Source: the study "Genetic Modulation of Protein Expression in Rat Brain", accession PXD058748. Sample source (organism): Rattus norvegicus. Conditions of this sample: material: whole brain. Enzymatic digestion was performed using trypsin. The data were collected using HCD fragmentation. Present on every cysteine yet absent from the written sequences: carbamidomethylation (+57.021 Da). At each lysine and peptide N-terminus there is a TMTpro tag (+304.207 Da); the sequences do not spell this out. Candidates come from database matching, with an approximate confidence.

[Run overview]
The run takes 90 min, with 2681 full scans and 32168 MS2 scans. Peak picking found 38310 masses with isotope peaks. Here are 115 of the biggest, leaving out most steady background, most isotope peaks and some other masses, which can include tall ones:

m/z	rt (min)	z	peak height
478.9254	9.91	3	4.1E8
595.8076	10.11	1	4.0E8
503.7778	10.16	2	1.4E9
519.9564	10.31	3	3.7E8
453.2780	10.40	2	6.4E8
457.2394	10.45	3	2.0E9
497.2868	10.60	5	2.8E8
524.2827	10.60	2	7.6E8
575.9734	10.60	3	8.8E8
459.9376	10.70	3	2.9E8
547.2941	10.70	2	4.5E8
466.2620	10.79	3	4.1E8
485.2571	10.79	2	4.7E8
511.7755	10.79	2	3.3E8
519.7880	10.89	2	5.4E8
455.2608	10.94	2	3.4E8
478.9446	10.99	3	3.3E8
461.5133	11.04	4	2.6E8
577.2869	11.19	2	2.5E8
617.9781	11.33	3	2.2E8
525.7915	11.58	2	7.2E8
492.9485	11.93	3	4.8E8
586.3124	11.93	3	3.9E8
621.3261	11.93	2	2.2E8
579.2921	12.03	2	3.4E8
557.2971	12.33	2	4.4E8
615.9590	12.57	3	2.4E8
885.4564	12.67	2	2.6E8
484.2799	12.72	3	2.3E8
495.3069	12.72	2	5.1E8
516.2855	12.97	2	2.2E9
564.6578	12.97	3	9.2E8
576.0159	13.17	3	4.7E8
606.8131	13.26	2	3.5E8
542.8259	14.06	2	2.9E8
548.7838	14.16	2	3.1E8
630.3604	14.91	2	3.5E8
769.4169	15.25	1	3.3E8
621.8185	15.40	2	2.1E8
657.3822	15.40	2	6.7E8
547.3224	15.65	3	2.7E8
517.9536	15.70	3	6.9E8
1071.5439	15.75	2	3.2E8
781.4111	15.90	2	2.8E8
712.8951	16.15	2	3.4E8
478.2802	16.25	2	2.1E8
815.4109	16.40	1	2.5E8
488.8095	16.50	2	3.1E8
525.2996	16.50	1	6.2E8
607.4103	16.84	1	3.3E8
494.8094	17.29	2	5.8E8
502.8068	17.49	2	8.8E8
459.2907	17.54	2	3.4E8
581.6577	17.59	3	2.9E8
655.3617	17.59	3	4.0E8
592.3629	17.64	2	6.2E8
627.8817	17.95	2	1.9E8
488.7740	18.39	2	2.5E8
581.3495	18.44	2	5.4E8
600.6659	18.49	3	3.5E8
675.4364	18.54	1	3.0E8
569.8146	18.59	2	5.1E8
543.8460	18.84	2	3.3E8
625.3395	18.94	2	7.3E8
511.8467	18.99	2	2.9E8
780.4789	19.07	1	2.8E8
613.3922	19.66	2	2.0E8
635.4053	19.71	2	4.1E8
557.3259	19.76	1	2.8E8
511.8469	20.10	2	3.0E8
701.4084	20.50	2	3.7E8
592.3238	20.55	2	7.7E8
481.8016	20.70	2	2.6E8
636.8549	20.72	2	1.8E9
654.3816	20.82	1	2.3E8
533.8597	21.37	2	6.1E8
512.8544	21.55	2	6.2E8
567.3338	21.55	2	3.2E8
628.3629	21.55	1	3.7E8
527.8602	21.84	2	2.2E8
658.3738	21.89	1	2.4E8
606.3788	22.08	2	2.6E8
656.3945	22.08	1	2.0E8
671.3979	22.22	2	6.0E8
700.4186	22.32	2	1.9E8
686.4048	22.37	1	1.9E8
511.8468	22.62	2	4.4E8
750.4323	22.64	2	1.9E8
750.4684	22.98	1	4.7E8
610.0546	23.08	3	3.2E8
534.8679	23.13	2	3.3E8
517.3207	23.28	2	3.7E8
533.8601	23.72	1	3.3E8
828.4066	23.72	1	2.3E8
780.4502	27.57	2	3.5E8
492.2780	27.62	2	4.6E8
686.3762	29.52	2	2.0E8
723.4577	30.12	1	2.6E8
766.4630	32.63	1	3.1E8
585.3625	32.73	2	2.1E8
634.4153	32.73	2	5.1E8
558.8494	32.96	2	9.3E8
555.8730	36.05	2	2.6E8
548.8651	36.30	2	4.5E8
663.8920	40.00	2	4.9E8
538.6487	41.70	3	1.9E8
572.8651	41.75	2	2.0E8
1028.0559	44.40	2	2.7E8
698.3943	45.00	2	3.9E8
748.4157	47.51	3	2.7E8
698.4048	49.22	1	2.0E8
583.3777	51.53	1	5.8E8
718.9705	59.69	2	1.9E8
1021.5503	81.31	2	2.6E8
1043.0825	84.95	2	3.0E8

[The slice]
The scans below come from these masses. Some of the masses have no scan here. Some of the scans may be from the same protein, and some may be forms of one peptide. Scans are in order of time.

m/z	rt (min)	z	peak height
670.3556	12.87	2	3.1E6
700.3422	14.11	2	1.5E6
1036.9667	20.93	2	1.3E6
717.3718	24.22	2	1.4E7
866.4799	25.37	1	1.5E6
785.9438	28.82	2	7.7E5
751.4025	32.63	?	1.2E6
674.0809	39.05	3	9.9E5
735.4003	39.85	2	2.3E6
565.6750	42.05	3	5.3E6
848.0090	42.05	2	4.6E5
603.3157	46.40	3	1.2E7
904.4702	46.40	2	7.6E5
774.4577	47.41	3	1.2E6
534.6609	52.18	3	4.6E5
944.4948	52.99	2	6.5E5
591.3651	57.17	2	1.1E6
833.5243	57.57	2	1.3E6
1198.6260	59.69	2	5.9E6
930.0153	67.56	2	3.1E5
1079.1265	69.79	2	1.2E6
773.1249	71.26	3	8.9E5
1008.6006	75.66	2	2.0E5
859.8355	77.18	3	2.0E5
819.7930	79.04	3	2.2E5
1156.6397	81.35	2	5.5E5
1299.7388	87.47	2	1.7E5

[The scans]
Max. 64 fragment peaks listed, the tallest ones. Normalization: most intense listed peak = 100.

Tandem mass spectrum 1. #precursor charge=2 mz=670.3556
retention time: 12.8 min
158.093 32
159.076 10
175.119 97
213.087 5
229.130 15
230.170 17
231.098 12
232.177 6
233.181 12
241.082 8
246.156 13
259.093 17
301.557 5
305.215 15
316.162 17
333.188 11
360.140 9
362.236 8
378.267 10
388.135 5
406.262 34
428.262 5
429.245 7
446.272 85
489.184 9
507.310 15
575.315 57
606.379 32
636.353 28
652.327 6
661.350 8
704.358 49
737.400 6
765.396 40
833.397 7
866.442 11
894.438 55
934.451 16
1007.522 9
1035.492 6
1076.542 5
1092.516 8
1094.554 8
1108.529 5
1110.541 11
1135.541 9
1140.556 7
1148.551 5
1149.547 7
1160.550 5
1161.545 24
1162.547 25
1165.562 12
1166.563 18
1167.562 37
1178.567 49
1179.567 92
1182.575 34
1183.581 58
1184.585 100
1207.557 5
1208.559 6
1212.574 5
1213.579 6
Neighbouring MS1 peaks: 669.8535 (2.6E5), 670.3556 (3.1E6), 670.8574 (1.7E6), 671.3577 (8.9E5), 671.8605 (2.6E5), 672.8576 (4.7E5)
Top hit: TTEEELSAR
Confidence in the match: secure
From: Ribosomal protein S6 kinase related (Bltp2, F1LSX1)
Assignments: y1 +R 175.119 | y2 +A 246.156 | y3 +S 333.188 | y4 +L 446.272 | y5 +E 575.315 | y6 +E 704.358 | y7 +E 833.397 | y8 +T 934.451 | b1 +T 406.262 | b2 +T 507.310 | b3 +E 636.353 | b4 +E 765.396 | b5 +E 894.438 | b6 +L 1007.522 | b7 +S 1094.554 | y1-NH3 158.093 | y2-NH3 229.130 | y3-NH3 316.162 | y4-H2O 428.262 | y4-NH3 429.245 | b7-H2O 1076.542 | a1 378.267 | a4 737.400 | a5 866.442 | prec-H2O++ 661.350 | internal-SA 159.076 | internal-TE-H2O 213.087 | internal-TE 231.098 | internal-EE-H2O 241.082 | internal-EE 259.093 | internal-TEE 360.140 | internal-EEE 388.135 | internal-TEEE 489.184 | intact tag 305.215

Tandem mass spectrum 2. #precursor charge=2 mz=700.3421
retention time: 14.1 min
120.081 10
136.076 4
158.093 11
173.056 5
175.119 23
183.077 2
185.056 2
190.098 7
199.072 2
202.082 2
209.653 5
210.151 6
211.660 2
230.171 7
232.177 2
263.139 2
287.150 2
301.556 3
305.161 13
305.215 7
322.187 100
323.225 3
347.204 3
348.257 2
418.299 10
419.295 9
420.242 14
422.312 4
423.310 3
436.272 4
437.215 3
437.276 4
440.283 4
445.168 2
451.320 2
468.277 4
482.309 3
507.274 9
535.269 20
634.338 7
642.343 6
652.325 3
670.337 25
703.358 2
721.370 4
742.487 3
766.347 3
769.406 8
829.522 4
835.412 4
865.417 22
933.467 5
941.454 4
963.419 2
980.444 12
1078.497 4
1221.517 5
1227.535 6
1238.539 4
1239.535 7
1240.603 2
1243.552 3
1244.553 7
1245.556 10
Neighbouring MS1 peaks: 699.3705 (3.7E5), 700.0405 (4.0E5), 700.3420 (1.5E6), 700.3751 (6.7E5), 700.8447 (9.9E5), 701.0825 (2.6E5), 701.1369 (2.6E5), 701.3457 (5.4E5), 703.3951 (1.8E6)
Top hit: DDVSNQDFR
Confidence in the match: secure
From: Phospholipase A2 (Pla2g4e, A0A8I6AKA4)
Assignments: y1 +R 175.119 | y2 +F 322.187 | y3 +D 437.215 | y6 +SNQ 766.347 | y7 +V 865.417 | y8 +D 980.444 | b1 +D 420.242 | b2 +D 535.269 | b3 +V 634.338 | b4 +S 721.370 | b5 +N 835.412 | b7 +QD 1078.497 | y1-NH3 158.093 | y2-NH3 305.161 | y8-NH3 963.419 | b4-H2O 703.358 | a2 507.274 | internal-SN 202.082 | internal-SNQD 445.168 | immonium F 120.081 | intact tag 305.215

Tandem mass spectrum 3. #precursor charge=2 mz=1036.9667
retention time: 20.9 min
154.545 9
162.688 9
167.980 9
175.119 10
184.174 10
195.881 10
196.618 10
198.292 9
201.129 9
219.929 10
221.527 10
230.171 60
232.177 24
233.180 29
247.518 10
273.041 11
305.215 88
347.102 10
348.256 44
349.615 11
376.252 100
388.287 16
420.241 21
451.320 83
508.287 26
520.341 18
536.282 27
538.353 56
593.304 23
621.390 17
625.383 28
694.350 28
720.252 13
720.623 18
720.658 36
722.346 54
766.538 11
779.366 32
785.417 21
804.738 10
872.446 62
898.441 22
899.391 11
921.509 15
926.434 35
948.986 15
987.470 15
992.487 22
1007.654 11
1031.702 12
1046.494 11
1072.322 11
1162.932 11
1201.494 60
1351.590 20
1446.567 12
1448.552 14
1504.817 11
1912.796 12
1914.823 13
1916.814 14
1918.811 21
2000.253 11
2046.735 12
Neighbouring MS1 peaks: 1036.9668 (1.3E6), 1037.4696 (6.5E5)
Top hit: ACGEGFCDSCSSK
Confidence in the match: secure
From: Zinc finger FYVE domain-containing protein 1 (Zfyve1, D4A3T4)
Assignments: y1 +K 451.320 | y2 +S 538.353 | y3 +S 625.383 | y4 +C 785.417 | y5 +S 872.446 | y6 +D 987.470 | y9 +GFC 1351.590 | b1 +A 376.252 | b2 +C 536.282 | b3 +G 593.304 | b4 +E 722.346 | b5 +G 779.366 | b6 +F 926.434 | b8 +CD 1201.494 | b10 +SC 1448.552 | y2-H2O 520.341 | a1 348.256 | a2 508.287 | a4 694.350 | a6 898.441 | internal-CGE 347.102 | intact tag 305.215

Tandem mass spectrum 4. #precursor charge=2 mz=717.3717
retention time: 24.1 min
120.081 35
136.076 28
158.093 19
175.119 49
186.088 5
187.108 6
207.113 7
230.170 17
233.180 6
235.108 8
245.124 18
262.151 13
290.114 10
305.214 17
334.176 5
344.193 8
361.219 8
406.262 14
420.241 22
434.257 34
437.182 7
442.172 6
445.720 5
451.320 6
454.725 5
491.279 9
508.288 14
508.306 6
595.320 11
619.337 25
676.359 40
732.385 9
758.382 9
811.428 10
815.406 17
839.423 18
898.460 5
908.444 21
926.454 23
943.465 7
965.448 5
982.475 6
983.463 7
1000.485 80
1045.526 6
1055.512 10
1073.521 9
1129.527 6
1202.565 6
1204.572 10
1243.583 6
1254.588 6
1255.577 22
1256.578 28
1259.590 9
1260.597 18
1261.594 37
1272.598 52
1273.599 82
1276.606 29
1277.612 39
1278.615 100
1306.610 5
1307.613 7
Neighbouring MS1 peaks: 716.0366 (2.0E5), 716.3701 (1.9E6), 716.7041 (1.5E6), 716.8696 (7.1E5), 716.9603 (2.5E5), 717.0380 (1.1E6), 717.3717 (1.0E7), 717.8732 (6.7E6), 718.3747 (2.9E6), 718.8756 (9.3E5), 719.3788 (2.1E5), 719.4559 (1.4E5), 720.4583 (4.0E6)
Top hit: EGQGYSFVSR
Confidence in the match: secure
From: MAGUK p55 subfamily member 2 (Mpp2, D3ZAA9)
Assignments: y1 +R 175.119 | y2 +S 262.151 | y3 +V 361.219 | y4 +F 508.288 | y5 +S 595.320 | y6 +Y 758.382 | y7 +G 815.406 | y8 +Q 943.465 | y9 +G 1000.485 | b1 +E 434.257 | b2 +G 491.279 | b3 +Q 619.337 | b4 +G 676.359 | b5 +Y 839.423 | b6 +S 926.454 | b7 +F 1073.521 | y1-NH3 158.093 | y2-NH3 245.124 | y3-NH3 344.193 | y9-H2O 982.475 | y9-NH3 983.463 | b6-H2O 908.444 | b7-H2O 1055.512 | a1 406.262 | a5 811.428 | a6 898.460 | a7 1045.526 | internal-GQ 186.088 | internal-VS 187.108 | internal-SF-CO 207.113 | internal-SF 235.108 | internal-SFV 334.176 | immonium F 120.081 | immonium Y 136.076 | intact tag 305.214

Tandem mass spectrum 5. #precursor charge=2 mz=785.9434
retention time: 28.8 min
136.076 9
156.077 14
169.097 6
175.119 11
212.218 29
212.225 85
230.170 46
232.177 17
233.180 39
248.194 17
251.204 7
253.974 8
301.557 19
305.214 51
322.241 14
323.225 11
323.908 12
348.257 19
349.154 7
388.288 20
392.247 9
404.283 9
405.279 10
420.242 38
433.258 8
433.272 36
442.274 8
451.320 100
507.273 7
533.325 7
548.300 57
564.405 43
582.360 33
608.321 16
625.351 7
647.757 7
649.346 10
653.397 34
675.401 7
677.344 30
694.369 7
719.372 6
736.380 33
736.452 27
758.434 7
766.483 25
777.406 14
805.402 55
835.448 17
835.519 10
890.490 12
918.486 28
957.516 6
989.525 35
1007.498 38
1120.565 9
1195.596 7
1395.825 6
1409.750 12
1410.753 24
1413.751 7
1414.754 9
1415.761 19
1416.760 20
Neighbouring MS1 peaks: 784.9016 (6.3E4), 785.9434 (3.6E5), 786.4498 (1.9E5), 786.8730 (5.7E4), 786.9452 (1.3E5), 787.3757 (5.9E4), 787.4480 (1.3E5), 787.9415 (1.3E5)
Top hit: QDEQLAMK
Confidence in the match: secure
From: Transient receptor potential cation channel subfamily M member 3 (Trpm3, A0A8I6ALW5)
Assignments: y1 +K 451.320 | y2 +M 582.360 | y3 +A 653.397 | y4 +L 766.483 | b1 +Q 433.272 | b2 +D 548.300 | b3 +E 677.344 | b4 +Q 805.402 | b5 +L 918.486 | b6 +A 989.525 | b7 +M 1120.565 | a1 405.279 | a3 649.346 | a4 777.406 | a5 890.490 | intact tag 305.214

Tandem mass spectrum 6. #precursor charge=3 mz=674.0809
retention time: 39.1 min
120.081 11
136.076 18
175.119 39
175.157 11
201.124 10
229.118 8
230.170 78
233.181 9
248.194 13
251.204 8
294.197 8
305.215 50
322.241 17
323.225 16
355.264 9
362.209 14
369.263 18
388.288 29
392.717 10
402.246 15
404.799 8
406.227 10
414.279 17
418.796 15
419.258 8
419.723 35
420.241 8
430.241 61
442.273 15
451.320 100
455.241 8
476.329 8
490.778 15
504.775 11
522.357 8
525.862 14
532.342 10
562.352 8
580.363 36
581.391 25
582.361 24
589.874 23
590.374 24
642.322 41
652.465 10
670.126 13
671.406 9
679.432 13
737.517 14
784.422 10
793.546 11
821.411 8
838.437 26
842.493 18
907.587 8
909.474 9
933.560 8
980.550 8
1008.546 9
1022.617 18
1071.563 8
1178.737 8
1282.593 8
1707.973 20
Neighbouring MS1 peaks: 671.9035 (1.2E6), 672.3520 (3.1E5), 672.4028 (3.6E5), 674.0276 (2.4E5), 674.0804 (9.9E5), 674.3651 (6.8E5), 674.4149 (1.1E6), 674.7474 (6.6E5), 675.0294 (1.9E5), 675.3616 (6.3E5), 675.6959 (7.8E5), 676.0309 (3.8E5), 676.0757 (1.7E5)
Top hit: KVINDYVEK
Confidence in the match: secure
From: Alpha-1-antiproteinase (Serpina1, P17475)
Assignments: y1 +K 451.320 | y2 +E 580.363 | y3 +V 679.432 | y4 +Y 842.493 | y6 +ND 1071.563 | b1 +K 737.517 | b1++ 369.263 | b2++ +V 418.796 | b5 +IND 1178.737 | b5++ 589.874 | b6++ +Y 671.406 | y2-H2O 562.352 | immonium Y 136.076 | intact tag 305.215 | b5++ iso1 590.374

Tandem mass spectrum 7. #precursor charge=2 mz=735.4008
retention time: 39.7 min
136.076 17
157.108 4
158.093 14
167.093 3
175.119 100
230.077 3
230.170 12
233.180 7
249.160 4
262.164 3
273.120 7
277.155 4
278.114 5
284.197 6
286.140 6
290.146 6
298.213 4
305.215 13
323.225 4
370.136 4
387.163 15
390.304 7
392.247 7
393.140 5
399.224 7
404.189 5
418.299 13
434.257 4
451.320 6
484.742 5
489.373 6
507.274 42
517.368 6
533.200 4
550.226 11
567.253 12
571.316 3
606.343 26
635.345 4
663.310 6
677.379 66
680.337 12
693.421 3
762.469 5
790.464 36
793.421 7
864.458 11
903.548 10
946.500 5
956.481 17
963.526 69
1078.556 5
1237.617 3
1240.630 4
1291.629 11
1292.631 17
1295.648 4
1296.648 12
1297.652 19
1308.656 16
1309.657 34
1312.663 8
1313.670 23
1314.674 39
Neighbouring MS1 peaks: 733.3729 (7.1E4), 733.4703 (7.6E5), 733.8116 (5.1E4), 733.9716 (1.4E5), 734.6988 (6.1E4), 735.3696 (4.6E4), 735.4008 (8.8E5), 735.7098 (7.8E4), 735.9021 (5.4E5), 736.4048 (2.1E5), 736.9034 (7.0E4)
Top hit: SDVAILYNDR
Confidence in the match: secure
From: Phosphodiesterase (Pde1a, A0A8I5Y792)
Assignments: y1 +R 175.119 | y2 +D 290.146 | y3 +N 404.189 | y4 +Y 567.253 | y5 +L 680.337 | y6 +I 793.421 | y7 +A 864.458 | y8 +V 963.526 | y9 +D 1078.556 | b1 +S 392.247 | b2 +D 507.274 | b3 +V 606.343 | b4 +A 677.379 | b5 +I 790.464 | b6 +L 903.548 | y1-H2O 157.108 | y1-NH3 158.093 | y2-NH3 273.120 | y3-NH3 387.163 | y4-NH3 550.226 | y5-NH3 663.310 | y8-NH3 946.500 | a5 762.469 | internal-ND 230.077 | internal-LY-CO 249.160 | internal-LY 277.155 | internal-YN 278.114 | internal-VAI 284.197 | internal-DVA 286.140 | internal-AIL 298.213 | internal-YND 393.140 | internal-DVAI 399.224 | immonium Y 136.076 | intact tag 305.215

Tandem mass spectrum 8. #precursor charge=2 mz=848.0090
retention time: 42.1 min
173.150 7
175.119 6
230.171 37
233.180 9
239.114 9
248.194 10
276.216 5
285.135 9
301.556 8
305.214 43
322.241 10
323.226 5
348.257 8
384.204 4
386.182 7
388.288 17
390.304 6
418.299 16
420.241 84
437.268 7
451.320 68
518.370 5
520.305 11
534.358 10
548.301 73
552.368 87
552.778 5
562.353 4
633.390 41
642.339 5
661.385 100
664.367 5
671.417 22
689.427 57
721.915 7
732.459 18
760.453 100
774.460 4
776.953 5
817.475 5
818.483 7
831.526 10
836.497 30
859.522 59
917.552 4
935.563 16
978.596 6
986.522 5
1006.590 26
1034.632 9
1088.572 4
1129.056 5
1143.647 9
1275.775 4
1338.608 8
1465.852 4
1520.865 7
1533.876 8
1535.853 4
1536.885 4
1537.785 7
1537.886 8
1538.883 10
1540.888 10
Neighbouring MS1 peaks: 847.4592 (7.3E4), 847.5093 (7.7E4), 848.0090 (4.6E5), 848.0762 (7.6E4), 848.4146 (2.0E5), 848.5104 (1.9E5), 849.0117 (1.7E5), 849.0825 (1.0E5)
Top hit: DQLVVFHTK
Confidence in the match: secure
From: Unconventional myosin-Id (Myo1d, Q63357)
Assignments: y1 +K 451.320 | y2 +T 552.368 | y3 +H 689.427 | y4 +F 836.497 | y5 +V 935.563 | y6 +V 1034.632 | y8 +QL 1275.775 | b1 +D 420.241 | b2 +Q 548.301 | b3 +L 661.385 | b4 +V 760.453 | b5 +V 859.522 | b6 +F 1006.590 | b7 +H 1143.647 | y2-H2O 534.358 | y3-H2O 671.417 | y4-H2O 818.483 | y5-H2O 917.552 | a2 520.305 | a3 633.390 | a4 732.459 | a5 831.526 | a6 978.596 | internal-HT 239.114 | internal-FH 285.135 | internal-VFH 384.204 | internal-FHT 386.182 | intact tag 305.214

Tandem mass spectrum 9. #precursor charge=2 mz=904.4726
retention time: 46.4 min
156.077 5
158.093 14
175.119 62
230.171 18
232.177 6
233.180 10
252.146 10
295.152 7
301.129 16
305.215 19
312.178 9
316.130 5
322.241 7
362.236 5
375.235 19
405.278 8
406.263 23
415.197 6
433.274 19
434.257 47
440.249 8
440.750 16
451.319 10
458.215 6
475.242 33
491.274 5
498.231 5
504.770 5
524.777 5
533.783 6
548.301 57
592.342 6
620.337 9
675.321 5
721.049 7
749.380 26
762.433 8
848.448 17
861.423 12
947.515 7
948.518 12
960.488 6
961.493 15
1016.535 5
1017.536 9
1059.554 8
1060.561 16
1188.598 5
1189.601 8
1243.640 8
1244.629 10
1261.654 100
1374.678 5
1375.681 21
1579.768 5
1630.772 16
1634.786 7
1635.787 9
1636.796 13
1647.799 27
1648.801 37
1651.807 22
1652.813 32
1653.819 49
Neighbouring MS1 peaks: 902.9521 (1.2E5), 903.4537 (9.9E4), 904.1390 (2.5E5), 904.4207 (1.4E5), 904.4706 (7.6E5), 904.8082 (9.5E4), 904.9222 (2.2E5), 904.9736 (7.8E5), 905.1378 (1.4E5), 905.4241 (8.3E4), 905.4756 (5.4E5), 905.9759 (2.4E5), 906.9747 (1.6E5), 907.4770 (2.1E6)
Top hit: EWEVVSVAEYHR
Confidence in the match: secure
From: Oxidation resistance protein 1 (Oxr1, A0A8I6A1T7)
Assignments: y1 +R 175.119 | y2 +H 312.178 | y3 +Y 475.242 | y5 +AE 675.321 | y7 +SV 861.423 | y8 +V 960.488 | y9 +V 1059.554 | y10 +E 1188.598 | y11 +W 1374.678 | b1 +E 434.257 | b2 +W 620.337 | b3 +E 749.380 | b4 +V 848.448 | b5 +V 947.515 | y1-NH3 158.093 | y2-NH3 295.152 | y3-NH3 458.215 | b6-H2O 1016.535 | a1 406.263 | a2 592.342 | internal-WEV 415.197 | intact tag 305.215

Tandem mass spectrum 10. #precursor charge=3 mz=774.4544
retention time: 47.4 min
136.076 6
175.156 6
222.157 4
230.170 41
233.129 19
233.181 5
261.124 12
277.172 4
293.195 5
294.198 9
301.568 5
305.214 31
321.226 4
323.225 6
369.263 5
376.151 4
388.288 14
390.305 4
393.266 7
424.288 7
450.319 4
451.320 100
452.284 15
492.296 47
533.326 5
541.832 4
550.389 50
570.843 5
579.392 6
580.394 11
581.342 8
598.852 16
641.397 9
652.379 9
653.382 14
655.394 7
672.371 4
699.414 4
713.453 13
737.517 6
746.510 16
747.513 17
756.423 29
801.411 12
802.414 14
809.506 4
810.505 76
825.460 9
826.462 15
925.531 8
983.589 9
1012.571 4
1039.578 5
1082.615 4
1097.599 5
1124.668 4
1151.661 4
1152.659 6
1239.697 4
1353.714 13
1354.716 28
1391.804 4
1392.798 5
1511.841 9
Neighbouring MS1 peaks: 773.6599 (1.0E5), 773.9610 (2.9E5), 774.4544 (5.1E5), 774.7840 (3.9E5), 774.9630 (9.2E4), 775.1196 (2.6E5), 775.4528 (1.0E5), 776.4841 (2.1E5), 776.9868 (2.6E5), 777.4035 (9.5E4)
Top hit: KMDVGGLSDPYVK
Confidence in the match: secure
From: Synaptotagmin-1 (Syt1, P21707) (or a close relative)
Assignments: y1 +K 451.320 | y2 +V 550.389 | y3 +Y 713.453 | y4 +P 810.505 | y5 +D 925.531 | y6 +S 1012.571 | y9 +GGL 1239.697 | b1 +K 737.517 | b1++ 369.263 | b3 +MD 983.589 | b3++ 492.296 | b4++ +V 541.832 | b6++ +GG 598.852 | b7++ +L 655.394 | b9 +SD 1511.841 | b9++ 756.423 | internal-PY-CO 233.129 | internal-PY 261.124 | internal-DPY 376.151 | immonium Y 136.076 | intact tag 305.214

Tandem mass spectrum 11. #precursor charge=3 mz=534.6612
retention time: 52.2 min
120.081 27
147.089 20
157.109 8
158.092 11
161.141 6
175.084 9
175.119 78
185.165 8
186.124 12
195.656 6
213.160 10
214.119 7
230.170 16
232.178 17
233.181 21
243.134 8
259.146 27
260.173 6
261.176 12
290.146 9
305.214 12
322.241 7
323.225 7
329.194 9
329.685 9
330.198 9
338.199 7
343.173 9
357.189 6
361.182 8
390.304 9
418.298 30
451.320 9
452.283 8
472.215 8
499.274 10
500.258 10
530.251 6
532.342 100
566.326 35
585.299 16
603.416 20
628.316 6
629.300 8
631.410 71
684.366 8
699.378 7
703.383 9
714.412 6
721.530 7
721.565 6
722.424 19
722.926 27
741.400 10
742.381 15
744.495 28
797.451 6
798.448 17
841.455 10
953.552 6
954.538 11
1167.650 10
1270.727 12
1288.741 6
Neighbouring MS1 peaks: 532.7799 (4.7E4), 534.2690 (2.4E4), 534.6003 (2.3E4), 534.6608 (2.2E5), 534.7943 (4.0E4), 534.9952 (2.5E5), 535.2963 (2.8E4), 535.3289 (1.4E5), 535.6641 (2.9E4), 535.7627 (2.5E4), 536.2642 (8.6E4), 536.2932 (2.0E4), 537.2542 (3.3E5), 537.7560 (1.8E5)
Top hit: INVLVLEARDR
Confidence in the match: secure
From: Amine oxidase [flavin-containing] A (Maoa, P21396)
Assignments: y1 +R 175.119 | y2 +D 290.146 | y4++ +AR 259.146 | b1 +I 418.298 | b2 +N 532.342 | b3 +V 631.410 | b4 +L 744.495 | y1-H2O 157.109 | y1-NH3 158.092 | y4-H2O 499.274 | y4-NH3 500.258 | y5-H2O 628.316 | y5-NH3 629.300 | y6-H2O 741.400 | y6-NH3 742.381 | y7-NH3 841.455 | y8-H2O 953.552 | y8-NH3 954.538 | y10-NH3 1167.650 | a1 390.304 | a3 603.416 | internal-VL-CO 185.165 | internal-NV-CO 186.124 | internal-VL 213.160 | internal-NV 214.119 | internal-LE 243.134 | internal-ARD 343.173 | internal-EAR 357.189 | internal-EARD 472.215 | intact tag 305.214

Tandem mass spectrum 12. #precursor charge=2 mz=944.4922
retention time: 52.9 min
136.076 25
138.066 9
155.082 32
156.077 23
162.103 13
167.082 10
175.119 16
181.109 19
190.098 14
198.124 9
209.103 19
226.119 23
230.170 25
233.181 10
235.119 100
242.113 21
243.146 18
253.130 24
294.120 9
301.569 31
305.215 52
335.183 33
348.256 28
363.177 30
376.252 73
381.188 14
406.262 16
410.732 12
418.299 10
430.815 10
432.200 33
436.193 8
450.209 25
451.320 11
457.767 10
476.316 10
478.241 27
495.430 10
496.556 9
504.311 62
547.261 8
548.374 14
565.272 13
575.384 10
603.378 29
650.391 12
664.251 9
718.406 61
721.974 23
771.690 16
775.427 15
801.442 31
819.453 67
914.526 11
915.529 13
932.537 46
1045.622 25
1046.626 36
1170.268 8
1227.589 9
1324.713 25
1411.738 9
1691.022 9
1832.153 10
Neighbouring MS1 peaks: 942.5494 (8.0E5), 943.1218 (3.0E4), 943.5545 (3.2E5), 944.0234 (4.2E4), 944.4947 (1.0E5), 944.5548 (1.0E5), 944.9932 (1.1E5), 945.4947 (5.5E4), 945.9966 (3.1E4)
Top hit: AQVDTLLYDSPGAHP
Confidence in the match: secure
From: Spermatogenesis-associated protein 2 PUB-like domain-containing protein (Spata2L, A6IZX2)
Assignments: y2 +HP 253.130 | y4 +GA 381.188 | y5 +P 478.241 | y6 +S 565.272 | b1 +A 376.252 | b2 +Q 504.311 | b3 +V 603.378 | b4 +D 718.406 | b5 +T 819.453 | b6 +L 932.537 | b7 +L 1045.622 | y2-H2O 235.119 | y4-H2O 363.177 | y6-H2O 547.261 | b5-H2O 801.442 | b6-H2O 914.526 | a1 348.256 | a2 476.316 | a3 575.384 | internal-PGA 226.119 | internal-SPG 242.113 | immonium Y 136.076 | intact tag 305.215 | b6-H2O iso1 915.529

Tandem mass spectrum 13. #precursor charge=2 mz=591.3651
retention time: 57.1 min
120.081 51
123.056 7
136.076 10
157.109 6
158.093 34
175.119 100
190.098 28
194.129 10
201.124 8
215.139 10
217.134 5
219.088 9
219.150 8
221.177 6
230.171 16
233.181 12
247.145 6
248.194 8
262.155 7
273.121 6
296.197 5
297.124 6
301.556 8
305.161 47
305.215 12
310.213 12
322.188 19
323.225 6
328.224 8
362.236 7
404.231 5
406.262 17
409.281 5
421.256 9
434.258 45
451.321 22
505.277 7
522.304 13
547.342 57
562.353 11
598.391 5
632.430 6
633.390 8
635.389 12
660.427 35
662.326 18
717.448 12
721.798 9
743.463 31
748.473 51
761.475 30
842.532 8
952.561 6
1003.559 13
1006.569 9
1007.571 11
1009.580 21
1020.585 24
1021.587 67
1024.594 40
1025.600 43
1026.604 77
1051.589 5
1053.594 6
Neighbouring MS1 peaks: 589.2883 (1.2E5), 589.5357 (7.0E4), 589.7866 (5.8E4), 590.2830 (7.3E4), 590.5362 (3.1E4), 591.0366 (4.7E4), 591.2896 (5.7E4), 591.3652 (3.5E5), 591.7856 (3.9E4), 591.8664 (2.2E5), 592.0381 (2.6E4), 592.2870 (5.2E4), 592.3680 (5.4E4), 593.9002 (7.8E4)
Top hit: ELITVFR
Confidence in the match: secure
From: Transient receptor potential cation channel subfamily M member 3 (Trpm3, A0A8I6ALW5)
Assignments: y1 +R 175.119 | y2 +F 322.188 | y3 +V 421.256 | y4 +T 522.304 | y5 +I 635.389 | y6 +L 748.473 | b1 +E 434.258 | b2 +L 547.342 | b3 +I 660.427 | b4 +T 761.475 | y1-H2O 157.109 | y1-NH3 158.093 | y2-NH3 305.161 | y3-NH3 404.231 | y4-NH3 505.277 | b4-H2O 743.463 | b5-H2O 842.532 | a1 406.262 | a3 632.430 | internal-TV 201.124 | internal-IT 215.139 | internal-VF-CO 219.150 | internal-VF 247.145 | internal-LIT-H2O 310.213 | internal-LIT 328.224 | immonium F 120.081 | intact tag 305.215

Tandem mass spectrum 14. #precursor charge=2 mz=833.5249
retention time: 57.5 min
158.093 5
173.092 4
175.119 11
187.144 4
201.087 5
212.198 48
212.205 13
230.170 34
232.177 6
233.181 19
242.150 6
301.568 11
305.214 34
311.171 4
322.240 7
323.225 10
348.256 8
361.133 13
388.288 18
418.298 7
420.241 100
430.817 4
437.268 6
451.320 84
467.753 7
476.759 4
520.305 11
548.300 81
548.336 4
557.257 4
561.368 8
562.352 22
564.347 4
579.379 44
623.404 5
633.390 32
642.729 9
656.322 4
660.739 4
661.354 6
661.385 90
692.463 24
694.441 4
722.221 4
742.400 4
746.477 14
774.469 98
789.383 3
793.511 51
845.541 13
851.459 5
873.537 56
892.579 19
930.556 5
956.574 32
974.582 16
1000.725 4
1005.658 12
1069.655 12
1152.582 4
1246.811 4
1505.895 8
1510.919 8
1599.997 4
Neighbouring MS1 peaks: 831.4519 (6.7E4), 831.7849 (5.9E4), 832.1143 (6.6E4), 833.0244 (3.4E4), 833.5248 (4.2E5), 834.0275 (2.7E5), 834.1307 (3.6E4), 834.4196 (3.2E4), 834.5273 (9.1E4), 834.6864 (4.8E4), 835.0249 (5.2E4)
Top hit: DQLLVTIQK
Confidence in the match: secure
From: Transient receptor potential cation channel subfamily M member 3 (Trpm3, A0A8I6ALW5)
Assignments: y1 +K 451.320 | y2 +Q 579.379 | y3 +I 692.463 | y4 +T 793.511 | y5 +V 892.579 | y6 +L 1005.658 | y8 +QL 1246.811 | b1 +D 420.241 | b2 +Q 548.300 | b3 +L 661.385 | b4 +L 774.469 | b5 +V 873.537 | b6 +T 974.582 | y2-H2O 561.368 | y2-NH3 562.352 | b6-H2O 956.574 | b7-H2O 1069.655 | a2 520.305 | a3 633.390 | a4 746.477 | a5 845.541 | internal-QL 242.150 | intact tag 305.214

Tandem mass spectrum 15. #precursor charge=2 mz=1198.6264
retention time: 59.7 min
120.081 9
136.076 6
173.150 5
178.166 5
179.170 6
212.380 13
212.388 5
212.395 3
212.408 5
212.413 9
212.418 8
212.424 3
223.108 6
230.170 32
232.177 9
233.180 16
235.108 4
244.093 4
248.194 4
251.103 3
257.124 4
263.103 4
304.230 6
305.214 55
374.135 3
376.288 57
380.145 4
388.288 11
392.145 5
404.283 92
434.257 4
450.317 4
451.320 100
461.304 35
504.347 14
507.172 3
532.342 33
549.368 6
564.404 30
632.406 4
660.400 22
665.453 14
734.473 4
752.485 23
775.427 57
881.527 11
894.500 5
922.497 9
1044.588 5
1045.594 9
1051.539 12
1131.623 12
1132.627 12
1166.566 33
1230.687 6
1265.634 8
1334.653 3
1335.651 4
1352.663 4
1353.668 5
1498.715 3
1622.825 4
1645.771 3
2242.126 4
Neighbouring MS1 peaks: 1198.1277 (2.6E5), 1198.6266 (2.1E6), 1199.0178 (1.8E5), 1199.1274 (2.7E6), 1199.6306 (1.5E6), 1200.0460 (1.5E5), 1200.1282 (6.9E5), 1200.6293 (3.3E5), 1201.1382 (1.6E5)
Top hit: VGAQDFEDVSYESTLK
Confidence in the match: secure
From: Thimet oligopeptidase (Thop1, P24155)
Assignments: y1 +K 451.320 | y2 +L 564.404 | y3 +T 665.453 | y4 +S 752.485 | y5 +E 881.527 | y6 +Y 1044.588 | y7 +S 1131.623 | y8 +V 1230.687 | b1 +V 404.283 | b2 +G 461.304 | b3 +A 532.342 | b4 +Q 660.400 | b5 +D 775.427 | b6 +F 922.497 | b7 +E 1051.539 | b8 +D 1166.566 | b9 +V 1265.634 | b10 +S 1352.663 | y4-H2O 734.473 | b10-H2O 1334.653 | b10-NH3 1335.651 | b11-NH3 1498.715 | a1 376.288 | a3 504.347 | a4 632.406 | a6 894.500 | internal-SY-CO 223.108 | internal-DF-CO 235.108 | internal-QD 244.093 | internal-SY 251.103 | internal-GAQ 257.124 | internal-DF 263.103 | internal-DFE-H2O 374.135 | internal-SYE 380.145 | internal-DFE 392.145 | internal-DFED 507.172 | immonium F 120.081 | immonium Y 136.076 | intact tag 305.214 | y7 iso1 1132.627 | b10 iso1 1353.668

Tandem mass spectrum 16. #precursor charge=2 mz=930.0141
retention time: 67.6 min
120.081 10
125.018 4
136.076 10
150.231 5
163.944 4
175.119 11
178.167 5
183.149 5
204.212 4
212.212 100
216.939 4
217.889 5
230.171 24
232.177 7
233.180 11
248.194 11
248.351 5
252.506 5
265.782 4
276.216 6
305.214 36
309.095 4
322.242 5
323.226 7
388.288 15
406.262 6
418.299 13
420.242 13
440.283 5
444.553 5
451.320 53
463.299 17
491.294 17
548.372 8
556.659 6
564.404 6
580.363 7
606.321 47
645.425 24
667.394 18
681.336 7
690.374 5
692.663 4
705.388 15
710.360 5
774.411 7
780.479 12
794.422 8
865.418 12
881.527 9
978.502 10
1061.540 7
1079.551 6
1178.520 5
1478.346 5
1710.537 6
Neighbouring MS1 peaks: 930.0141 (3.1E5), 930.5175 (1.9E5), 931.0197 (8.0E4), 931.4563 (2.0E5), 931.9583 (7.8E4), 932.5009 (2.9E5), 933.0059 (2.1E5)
Top hit: WDVCLTLSEK
Confidence in the match: secure
From: DNA topoisomerase 2 (Top2b, A0A8I5Y7L4)
Assignments: y1 +K 451.320 | y2 +E 580.363 | y3 +S 667.394 | y4 +L 780.479 | y5 +T 881.527 | b1 +W 491.294 | b2 +D 606.321 | b3 +V 705.388 | b4 +C 865.418 | b5 +L 978.502 | b6 +T 1079.551 | b6-H2O 1061.540 | a1 463.299 | intact tag 305.214

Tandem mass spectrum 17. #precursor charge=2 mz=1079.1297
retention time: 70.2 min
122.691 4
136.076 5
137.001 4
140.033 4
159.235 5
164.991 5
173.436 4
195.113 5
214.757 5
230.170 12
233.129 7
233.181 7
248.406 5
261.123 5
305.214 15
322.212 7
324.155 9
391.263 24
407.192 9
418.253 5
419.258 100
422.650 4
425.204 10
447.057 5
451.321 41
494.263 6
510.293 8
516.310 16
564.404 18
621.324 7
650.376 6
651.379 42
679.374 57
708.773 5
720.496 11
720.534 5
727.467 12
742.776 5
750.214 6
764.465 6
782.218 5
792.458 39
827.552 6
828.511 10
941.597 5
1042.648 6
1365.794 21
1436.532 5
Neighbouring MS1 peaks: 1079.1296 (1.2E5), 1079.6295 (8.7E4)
Top hit: NPYLPPETITYLK
Confidence in the match: secure
From: Apolipoprotein D (Apod, P23593)
Assignments: y1 +K 451.321 | y2 +L 564.404 | y3 +Y 727.467 | y4 +T 828.511 | y5 +I 941.597 | y6 +T 1042.648 | y9 +PPE 1365.794 | b1 +N 419.258 | b2 +P 516.310 | b3 +Y 679.374 | b4 +L 792.458 | a1 391.263 | a3 651.379 | a4 764.465 | internal-PP 195.113 | internal-PY-CO 233.129 | internal-PY 261.123 | internal-PPE 324.155 | internal-PPET 425.204 | immonium Y 136.076 | intact tag 305.214

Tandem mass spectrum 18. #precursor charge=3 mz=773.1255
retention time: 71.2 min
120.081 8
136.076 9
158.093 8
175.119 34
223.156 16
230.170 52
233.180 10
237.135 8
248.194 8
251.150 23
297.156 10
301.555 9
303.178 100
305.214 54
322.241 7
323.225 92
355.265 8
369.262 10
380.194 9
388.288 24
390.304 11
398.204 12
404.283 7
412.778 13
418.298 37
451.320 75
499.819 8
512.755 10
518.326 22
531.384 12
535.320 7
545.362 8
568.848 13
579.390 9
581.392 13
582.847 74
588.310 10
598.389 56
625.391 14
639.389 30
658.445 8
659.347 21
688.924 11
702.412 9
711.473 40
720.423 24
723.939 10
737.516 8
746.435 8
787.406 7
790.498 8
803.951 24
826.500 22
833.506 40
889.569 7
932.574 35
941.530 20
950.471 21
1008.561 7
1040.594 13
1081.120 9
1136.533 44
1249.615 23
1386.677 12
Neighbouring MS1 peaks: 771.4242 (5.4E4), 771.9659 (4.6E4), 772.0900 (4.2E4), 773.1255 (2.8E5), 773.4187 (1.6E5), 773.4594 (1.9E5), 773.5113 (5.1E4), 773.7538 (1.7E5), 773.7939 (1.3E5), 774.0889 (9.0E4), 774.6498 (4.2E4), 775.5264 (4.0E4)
Top hit: KSPNELVDDLFK
Confidence in the match: secure
From: NSFL1 cofactor p47 (Nsfl1c, O35987)
Assignments: y1 +K 451.320 | y2 +F 598.389 | y3 +L 711.473 | y4 +D 826.500 | y5 +D 941.530 | y6 +V 1040.594 | b1 +K 737.516 | b1++ 369.262 | b2++ +S 412.778 | b4++ +PN 518.326 | b5++ +E 582.847 | b6++ +L 639.389 | b7++ +V 688.924 | b8++ +D 746.435 | b9++ +D 803.951 | immonium F 120.081 | intact tag 305.214

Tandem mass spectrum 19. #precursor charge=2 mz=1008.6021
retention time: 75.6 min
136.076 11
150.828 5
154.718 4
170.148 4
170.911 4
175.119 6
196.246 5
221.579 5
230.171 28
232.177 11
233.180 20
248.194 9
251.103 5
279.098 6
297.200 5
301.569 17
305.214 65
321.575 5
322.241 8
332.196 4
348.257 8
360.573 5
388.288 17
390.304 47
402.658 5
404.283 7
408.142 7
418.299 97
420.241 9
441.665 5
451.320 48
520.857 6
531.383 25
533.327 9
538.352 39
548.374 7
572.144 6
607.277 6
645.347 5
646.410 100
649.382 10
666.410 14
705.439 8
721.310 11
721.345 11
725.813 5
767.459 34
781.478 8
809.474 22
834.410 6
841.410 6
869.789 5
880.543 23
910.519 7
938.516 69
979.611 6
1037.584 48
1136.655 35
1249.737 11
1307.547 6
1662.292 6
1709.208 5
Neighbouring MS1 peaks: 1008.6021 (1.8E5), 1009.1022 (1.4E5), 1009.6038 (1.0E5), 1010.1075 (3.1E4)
Top hit: ILDYEVVLTQSK
Confidence in the match: secure
From: Interleukin-6 receptor subunit beta (Il6st, P40190)
Assignments: y1 +K 451.320 | y2 +S 538.352 | y3 +Q 666.410 | y4 +T 767.459 | y5 +L 880.543 | y6 +V 979.611 | b1 +I 418.299 | b2 +L 531.383 | b3 +D 646.410 | b4 +Y 809.474 | b5 +E 938.516 | b6 +V 1037.584 | b7 +V 1136.655 | b8 +L 1249.737 | y3-NH3 649.382 | a1 390.304 | a4 781.478 | a5 910.519 | internal-DY-CO 251.103 | internal-DY 279.098 | internal-DYE 408.142 | immonium Y 136.076 | intact tag 305.214

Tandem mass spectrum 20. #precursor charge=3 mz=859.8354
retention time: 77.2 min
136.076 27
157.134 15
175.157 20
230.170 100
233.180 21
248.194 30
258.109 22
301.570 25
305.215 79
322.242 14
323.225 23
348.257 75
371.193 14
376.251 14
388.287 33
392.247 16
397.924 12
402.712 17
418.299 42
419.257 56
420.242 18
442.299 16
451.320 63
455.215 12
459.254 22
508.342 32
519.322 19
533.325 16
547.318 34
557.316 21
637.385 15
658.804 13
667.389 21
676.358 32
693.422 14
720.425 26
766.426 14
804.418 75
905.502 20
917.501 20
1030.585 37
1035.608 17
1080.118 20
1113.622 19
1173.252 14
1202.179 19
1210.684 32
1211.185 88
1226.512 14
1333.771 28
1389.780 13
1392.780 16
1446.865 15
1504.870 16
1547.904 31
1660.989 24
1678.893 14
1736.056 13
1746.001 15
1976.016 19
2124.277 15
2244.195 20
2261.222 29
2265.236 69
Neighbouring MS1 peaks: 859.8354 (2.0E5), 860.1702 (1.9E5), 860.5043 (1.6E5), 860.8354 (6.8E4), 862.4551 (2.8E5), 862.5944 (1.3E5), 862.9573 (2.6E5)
Top hit: NQEQLLTLANILREEGK
Confidence in the match: secure
From: Heme-binding protein 2 (Hebp2, A6JPA3)
Assignments: y1 +K 451.320 | y2 +G 508.342 | y3 +E 637.385 | y4 +E 766.426 | y6 +LR 1035.608 | y9 +ANI 1333.771 | y9++ 667.389 | y10 +L 1446.865 | y11 +T 1547.904 | y12 +L 1660.989 | y16++ 1080.118 | b1 +N 419.257 | b2 +Q 547.318 | b3 +E 676.358 | b4 +Q 804.418 | b5 +L 917.501 | b6 +L 1030.585 | y5-NH3 905.502 | b7-H2O 1113.622 | a2 519.322 | internal-EQL 371.193 | intact tag 305.215

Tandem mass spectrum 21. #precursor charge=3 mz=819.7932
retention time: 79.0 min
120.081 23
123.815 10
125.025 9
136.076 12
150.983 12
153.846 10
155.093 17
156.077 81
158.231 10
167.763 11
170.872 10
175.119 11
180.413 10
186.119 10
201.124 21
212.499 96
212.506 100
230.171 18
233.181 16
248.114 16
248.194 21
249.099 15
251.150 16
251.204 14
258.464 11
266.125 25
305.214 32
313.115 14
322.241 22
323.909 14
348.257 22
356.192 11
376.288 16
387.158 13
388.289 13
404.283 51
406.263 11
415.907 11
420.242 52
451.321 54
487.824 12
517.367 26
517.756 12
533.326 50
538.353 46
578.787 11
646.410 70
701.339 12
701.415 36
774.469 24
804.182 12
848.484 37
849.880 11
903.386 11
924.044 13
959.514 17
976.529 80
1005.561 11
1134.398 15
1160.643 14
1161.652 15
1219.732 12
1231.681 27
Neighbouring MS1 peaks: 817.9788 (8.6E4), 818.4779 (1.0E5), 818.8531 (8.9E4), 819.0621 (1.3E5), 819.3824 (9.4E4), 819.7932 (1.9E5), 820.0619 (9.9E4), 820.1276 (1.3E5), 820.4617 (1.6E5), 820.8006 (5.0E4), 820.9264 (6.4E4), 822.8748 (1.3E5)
Top hit: DLIQSDIAALHQFYSK
Confidence in the match: secure
From: N-lysine methyltransferase SMYD2 (Smyd2, Q7M6Z3)
Assignments: y1 +K 451.321 | y2 +S 538.353 | y3 +Y 701.415 | y4 +F 848.484 | b1 +D 420.242 | b2 +L 533.326 | b3 +I 646.410 | b4 +Q 774.469 | b6 +SD 976.529 | b8 +IA 1160.643 | b9 +A 1231.681 | immonium F 120.081 | immonium Y 136.076 | intact tag 305.214 | b8 iso1 1161.652

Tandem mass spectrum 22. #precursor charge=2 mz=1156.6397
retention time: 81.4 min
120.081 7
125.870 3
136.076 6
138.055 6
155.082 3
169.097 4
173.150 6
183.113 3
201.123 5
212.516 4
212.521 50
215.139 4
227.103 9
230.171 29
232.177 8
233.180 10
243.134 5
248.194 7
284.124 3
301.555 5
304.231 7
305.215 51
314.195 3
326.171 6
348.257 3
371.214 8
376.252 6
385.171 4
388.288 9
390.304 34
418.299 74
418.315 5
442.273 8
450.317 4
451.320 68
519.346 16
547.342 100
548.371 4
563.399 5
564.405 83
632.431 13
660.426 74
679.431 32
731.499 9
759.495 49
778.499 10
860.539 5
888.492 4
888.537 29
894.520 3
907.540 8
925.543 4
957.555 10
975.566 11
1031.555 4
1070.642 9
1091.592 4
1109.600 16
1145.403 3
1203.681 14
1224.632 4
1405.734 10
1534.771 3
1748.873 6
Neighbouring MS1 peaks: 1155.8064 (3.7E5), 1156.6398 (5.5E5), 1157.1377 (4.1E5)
Top hit: LELVESLDSDEVDLK
Confidence in the match: secure
From: Neuron navigator 1 (Nav1, D4A5I4)
Assignments: y1 +K 451.320 | y2 +L 564.405 | y3 +D 679.431 | y4 +V 778.499 | y5 +E 907.540 | y7 +SD 1109.600 | y8 +D 1224.632 | b1 +L 418.299 | b2 +E 547.342 | b3 +L 660.426 | b4 +V 759.495 | b5 +E 888.537 | b6 +S 975.566 | b8 +LD 1203.681 | b10 +SD 1405.734 | b11 +E 1534.771 | b13 +VD 1748.873 | y7-H2O 1091.592 | b6-H2O 957.555 | b7-H2O 1070.642 | a1 390.304 | a2 519.346 | a3 632.431 | a4 731.499 | a5 860.539 | internal-SL-H2O 183.113 | internal-SL 201.123 | internal-EL-CO 215.139 | internal-EL 243.134 | intact tag 305.215

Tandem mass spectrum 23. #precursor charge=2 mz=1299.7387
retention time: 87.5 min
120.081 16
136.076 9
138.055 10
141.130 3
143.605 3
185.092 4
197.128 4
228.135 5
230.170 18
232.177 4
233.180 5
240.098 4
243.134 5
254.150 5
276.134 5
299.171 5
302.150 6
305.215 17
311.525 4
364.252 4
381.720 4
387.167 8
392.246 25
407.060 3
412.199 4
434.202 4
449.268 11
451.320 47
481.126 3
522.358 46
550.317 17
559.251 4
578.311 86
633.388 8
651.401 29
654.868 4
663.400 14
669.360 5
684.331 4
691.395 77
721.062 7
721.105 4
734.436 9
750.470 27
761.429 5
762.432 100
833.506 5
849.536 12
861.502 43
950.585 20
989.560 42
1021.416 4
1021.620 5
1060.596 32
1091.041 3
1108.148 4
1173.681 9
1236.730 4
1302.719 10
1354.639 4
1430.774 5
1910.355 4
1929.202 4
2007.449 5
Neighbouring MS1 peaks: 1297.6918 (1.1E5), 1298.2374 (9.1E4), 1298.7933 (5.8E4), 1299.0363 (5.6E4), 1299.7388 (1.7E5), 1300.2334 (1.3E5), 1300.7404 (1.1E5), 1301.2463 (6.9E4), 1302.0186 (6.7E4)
Top hit: SGELAVQALEQFATVVEAK
Confidence in the match: secure
From: Very long-chain specific acyl-CoA dehydrogenase, mitochondrial (Acadvl, P45953)
Assignments: y1 +K 451.320 | y2 +A 522.358 | y3 +E 651.401 | y4 +V 750.470 | y5 +V 849.536 | y6 +T 950.585 | y7 +A 1021.620 | b1 +S 392.246 | b2 +G 449.268 | b3 +E 578.311 | b4 +L 691.395 | b5 +A 762.432 | b6 +V 861.502 | b7 +Q 989.560 | b8 +A 1060.596 | b9 +L 1173.681 | b10 +E 1302.719 | b11 +Q 1430.774 | y3-H2O 633.388 | y11-NH3++ 761.429 | a1 364.252 | a3 550.317 | a4 663.400 | a5 734.436 | a6 833.506 | internal-VQ 228.135 | internal-EL 243.134 | internal-QF 276.134 | internal-AVQ 299.171 | immonium F 120.081 | intact tag 305.215

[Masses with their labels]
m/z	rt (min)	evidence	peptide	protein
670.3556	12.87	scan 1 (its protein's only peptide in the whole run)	TTEEELSAR	Bltp2 (rests on one peptide)
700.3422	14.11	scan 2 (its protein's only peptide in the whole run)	DDVSNQDFR	Pla2g4e (rests on one peptide)
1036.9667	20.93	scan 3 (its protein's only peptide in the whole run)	ACGEGFCDSCSSK	Zfyve1 (rests on one peptide)
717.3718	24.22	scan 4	EGQGYSFVSR	Mpp2
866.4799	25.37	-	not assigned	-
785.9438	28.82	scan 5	QDEQLAMK	Trpm3
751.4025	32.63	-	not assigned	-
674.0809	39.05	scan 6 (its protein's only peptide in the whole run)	KVINDYVEK	Serpina1 (rests on one peptide)
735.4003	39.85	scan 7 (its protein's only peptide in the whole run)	SDVAILYNDR	Pde1a (rests on one peptide)
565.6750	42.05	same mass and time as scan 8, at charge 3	DQLVVFHTK	Myo1d
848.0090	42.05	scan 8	DQLVVFHTK	Myo1d
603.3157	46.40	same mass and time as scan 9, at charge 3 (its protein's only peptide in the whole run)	EWEVVSVAEYHR	Oxr1 (rests on one peptide)
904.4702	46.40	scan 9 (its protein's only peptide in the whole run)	EWEVVSVAEYHR	Oxr1 (rests on one peptide)
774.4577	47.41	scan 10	KMDVGGLSDPYVK	Syt1 (or a close relative)
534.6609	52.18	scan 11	INVLVLEARDR	Maoa
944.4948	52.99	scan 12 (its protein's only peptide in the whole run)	AQVDTLLYDSPGAHP	Spata2L (rests on one peptide)
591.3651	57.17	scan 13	ELITVFR	Trpm3
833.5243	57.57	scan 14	DQLLVTIQK	Trpm3
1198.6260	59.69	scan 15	VGAQDFEDVSYESTLK	Thop1
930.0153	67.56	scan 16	WDVCLTLSEK	Top2b
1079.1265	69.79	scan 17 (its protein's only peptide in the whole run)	NPYLPPETITYLK	Apod (rests on one peptide)
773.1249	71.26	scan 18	KSPNELVDDLFK	Nsfl1c
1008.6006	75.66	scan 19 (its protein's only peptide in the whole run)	ILDYEVVLTQSK	Il6st (rests on one peptide)
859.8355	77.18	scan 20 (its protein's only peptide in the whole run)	NQEQLLTLANILREEGK	Hebp2 (rests on one peptide)
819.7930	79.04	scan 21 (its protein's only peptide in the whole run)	DLIQSDIAALHQFYSK	Smyd2 (rests on one peptide)
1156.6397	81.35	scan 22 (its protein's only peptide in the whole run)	LELVESLDSDEVDLK	Nav1 (rests on one peptide)
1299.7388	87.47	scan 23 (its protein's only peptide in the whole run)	SGELAVQALEQFATVVEAK	Acadvl (rests on one peptide)

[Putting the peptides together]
- Scans 5, 13 and 14: 3 peptides of Transient receptor potential cation channel subfamily M member 3 (Trpm3, A0A8I6ALW5). These scans cover residues 416-424, 448-454 and 751-758 of its 1744 residues.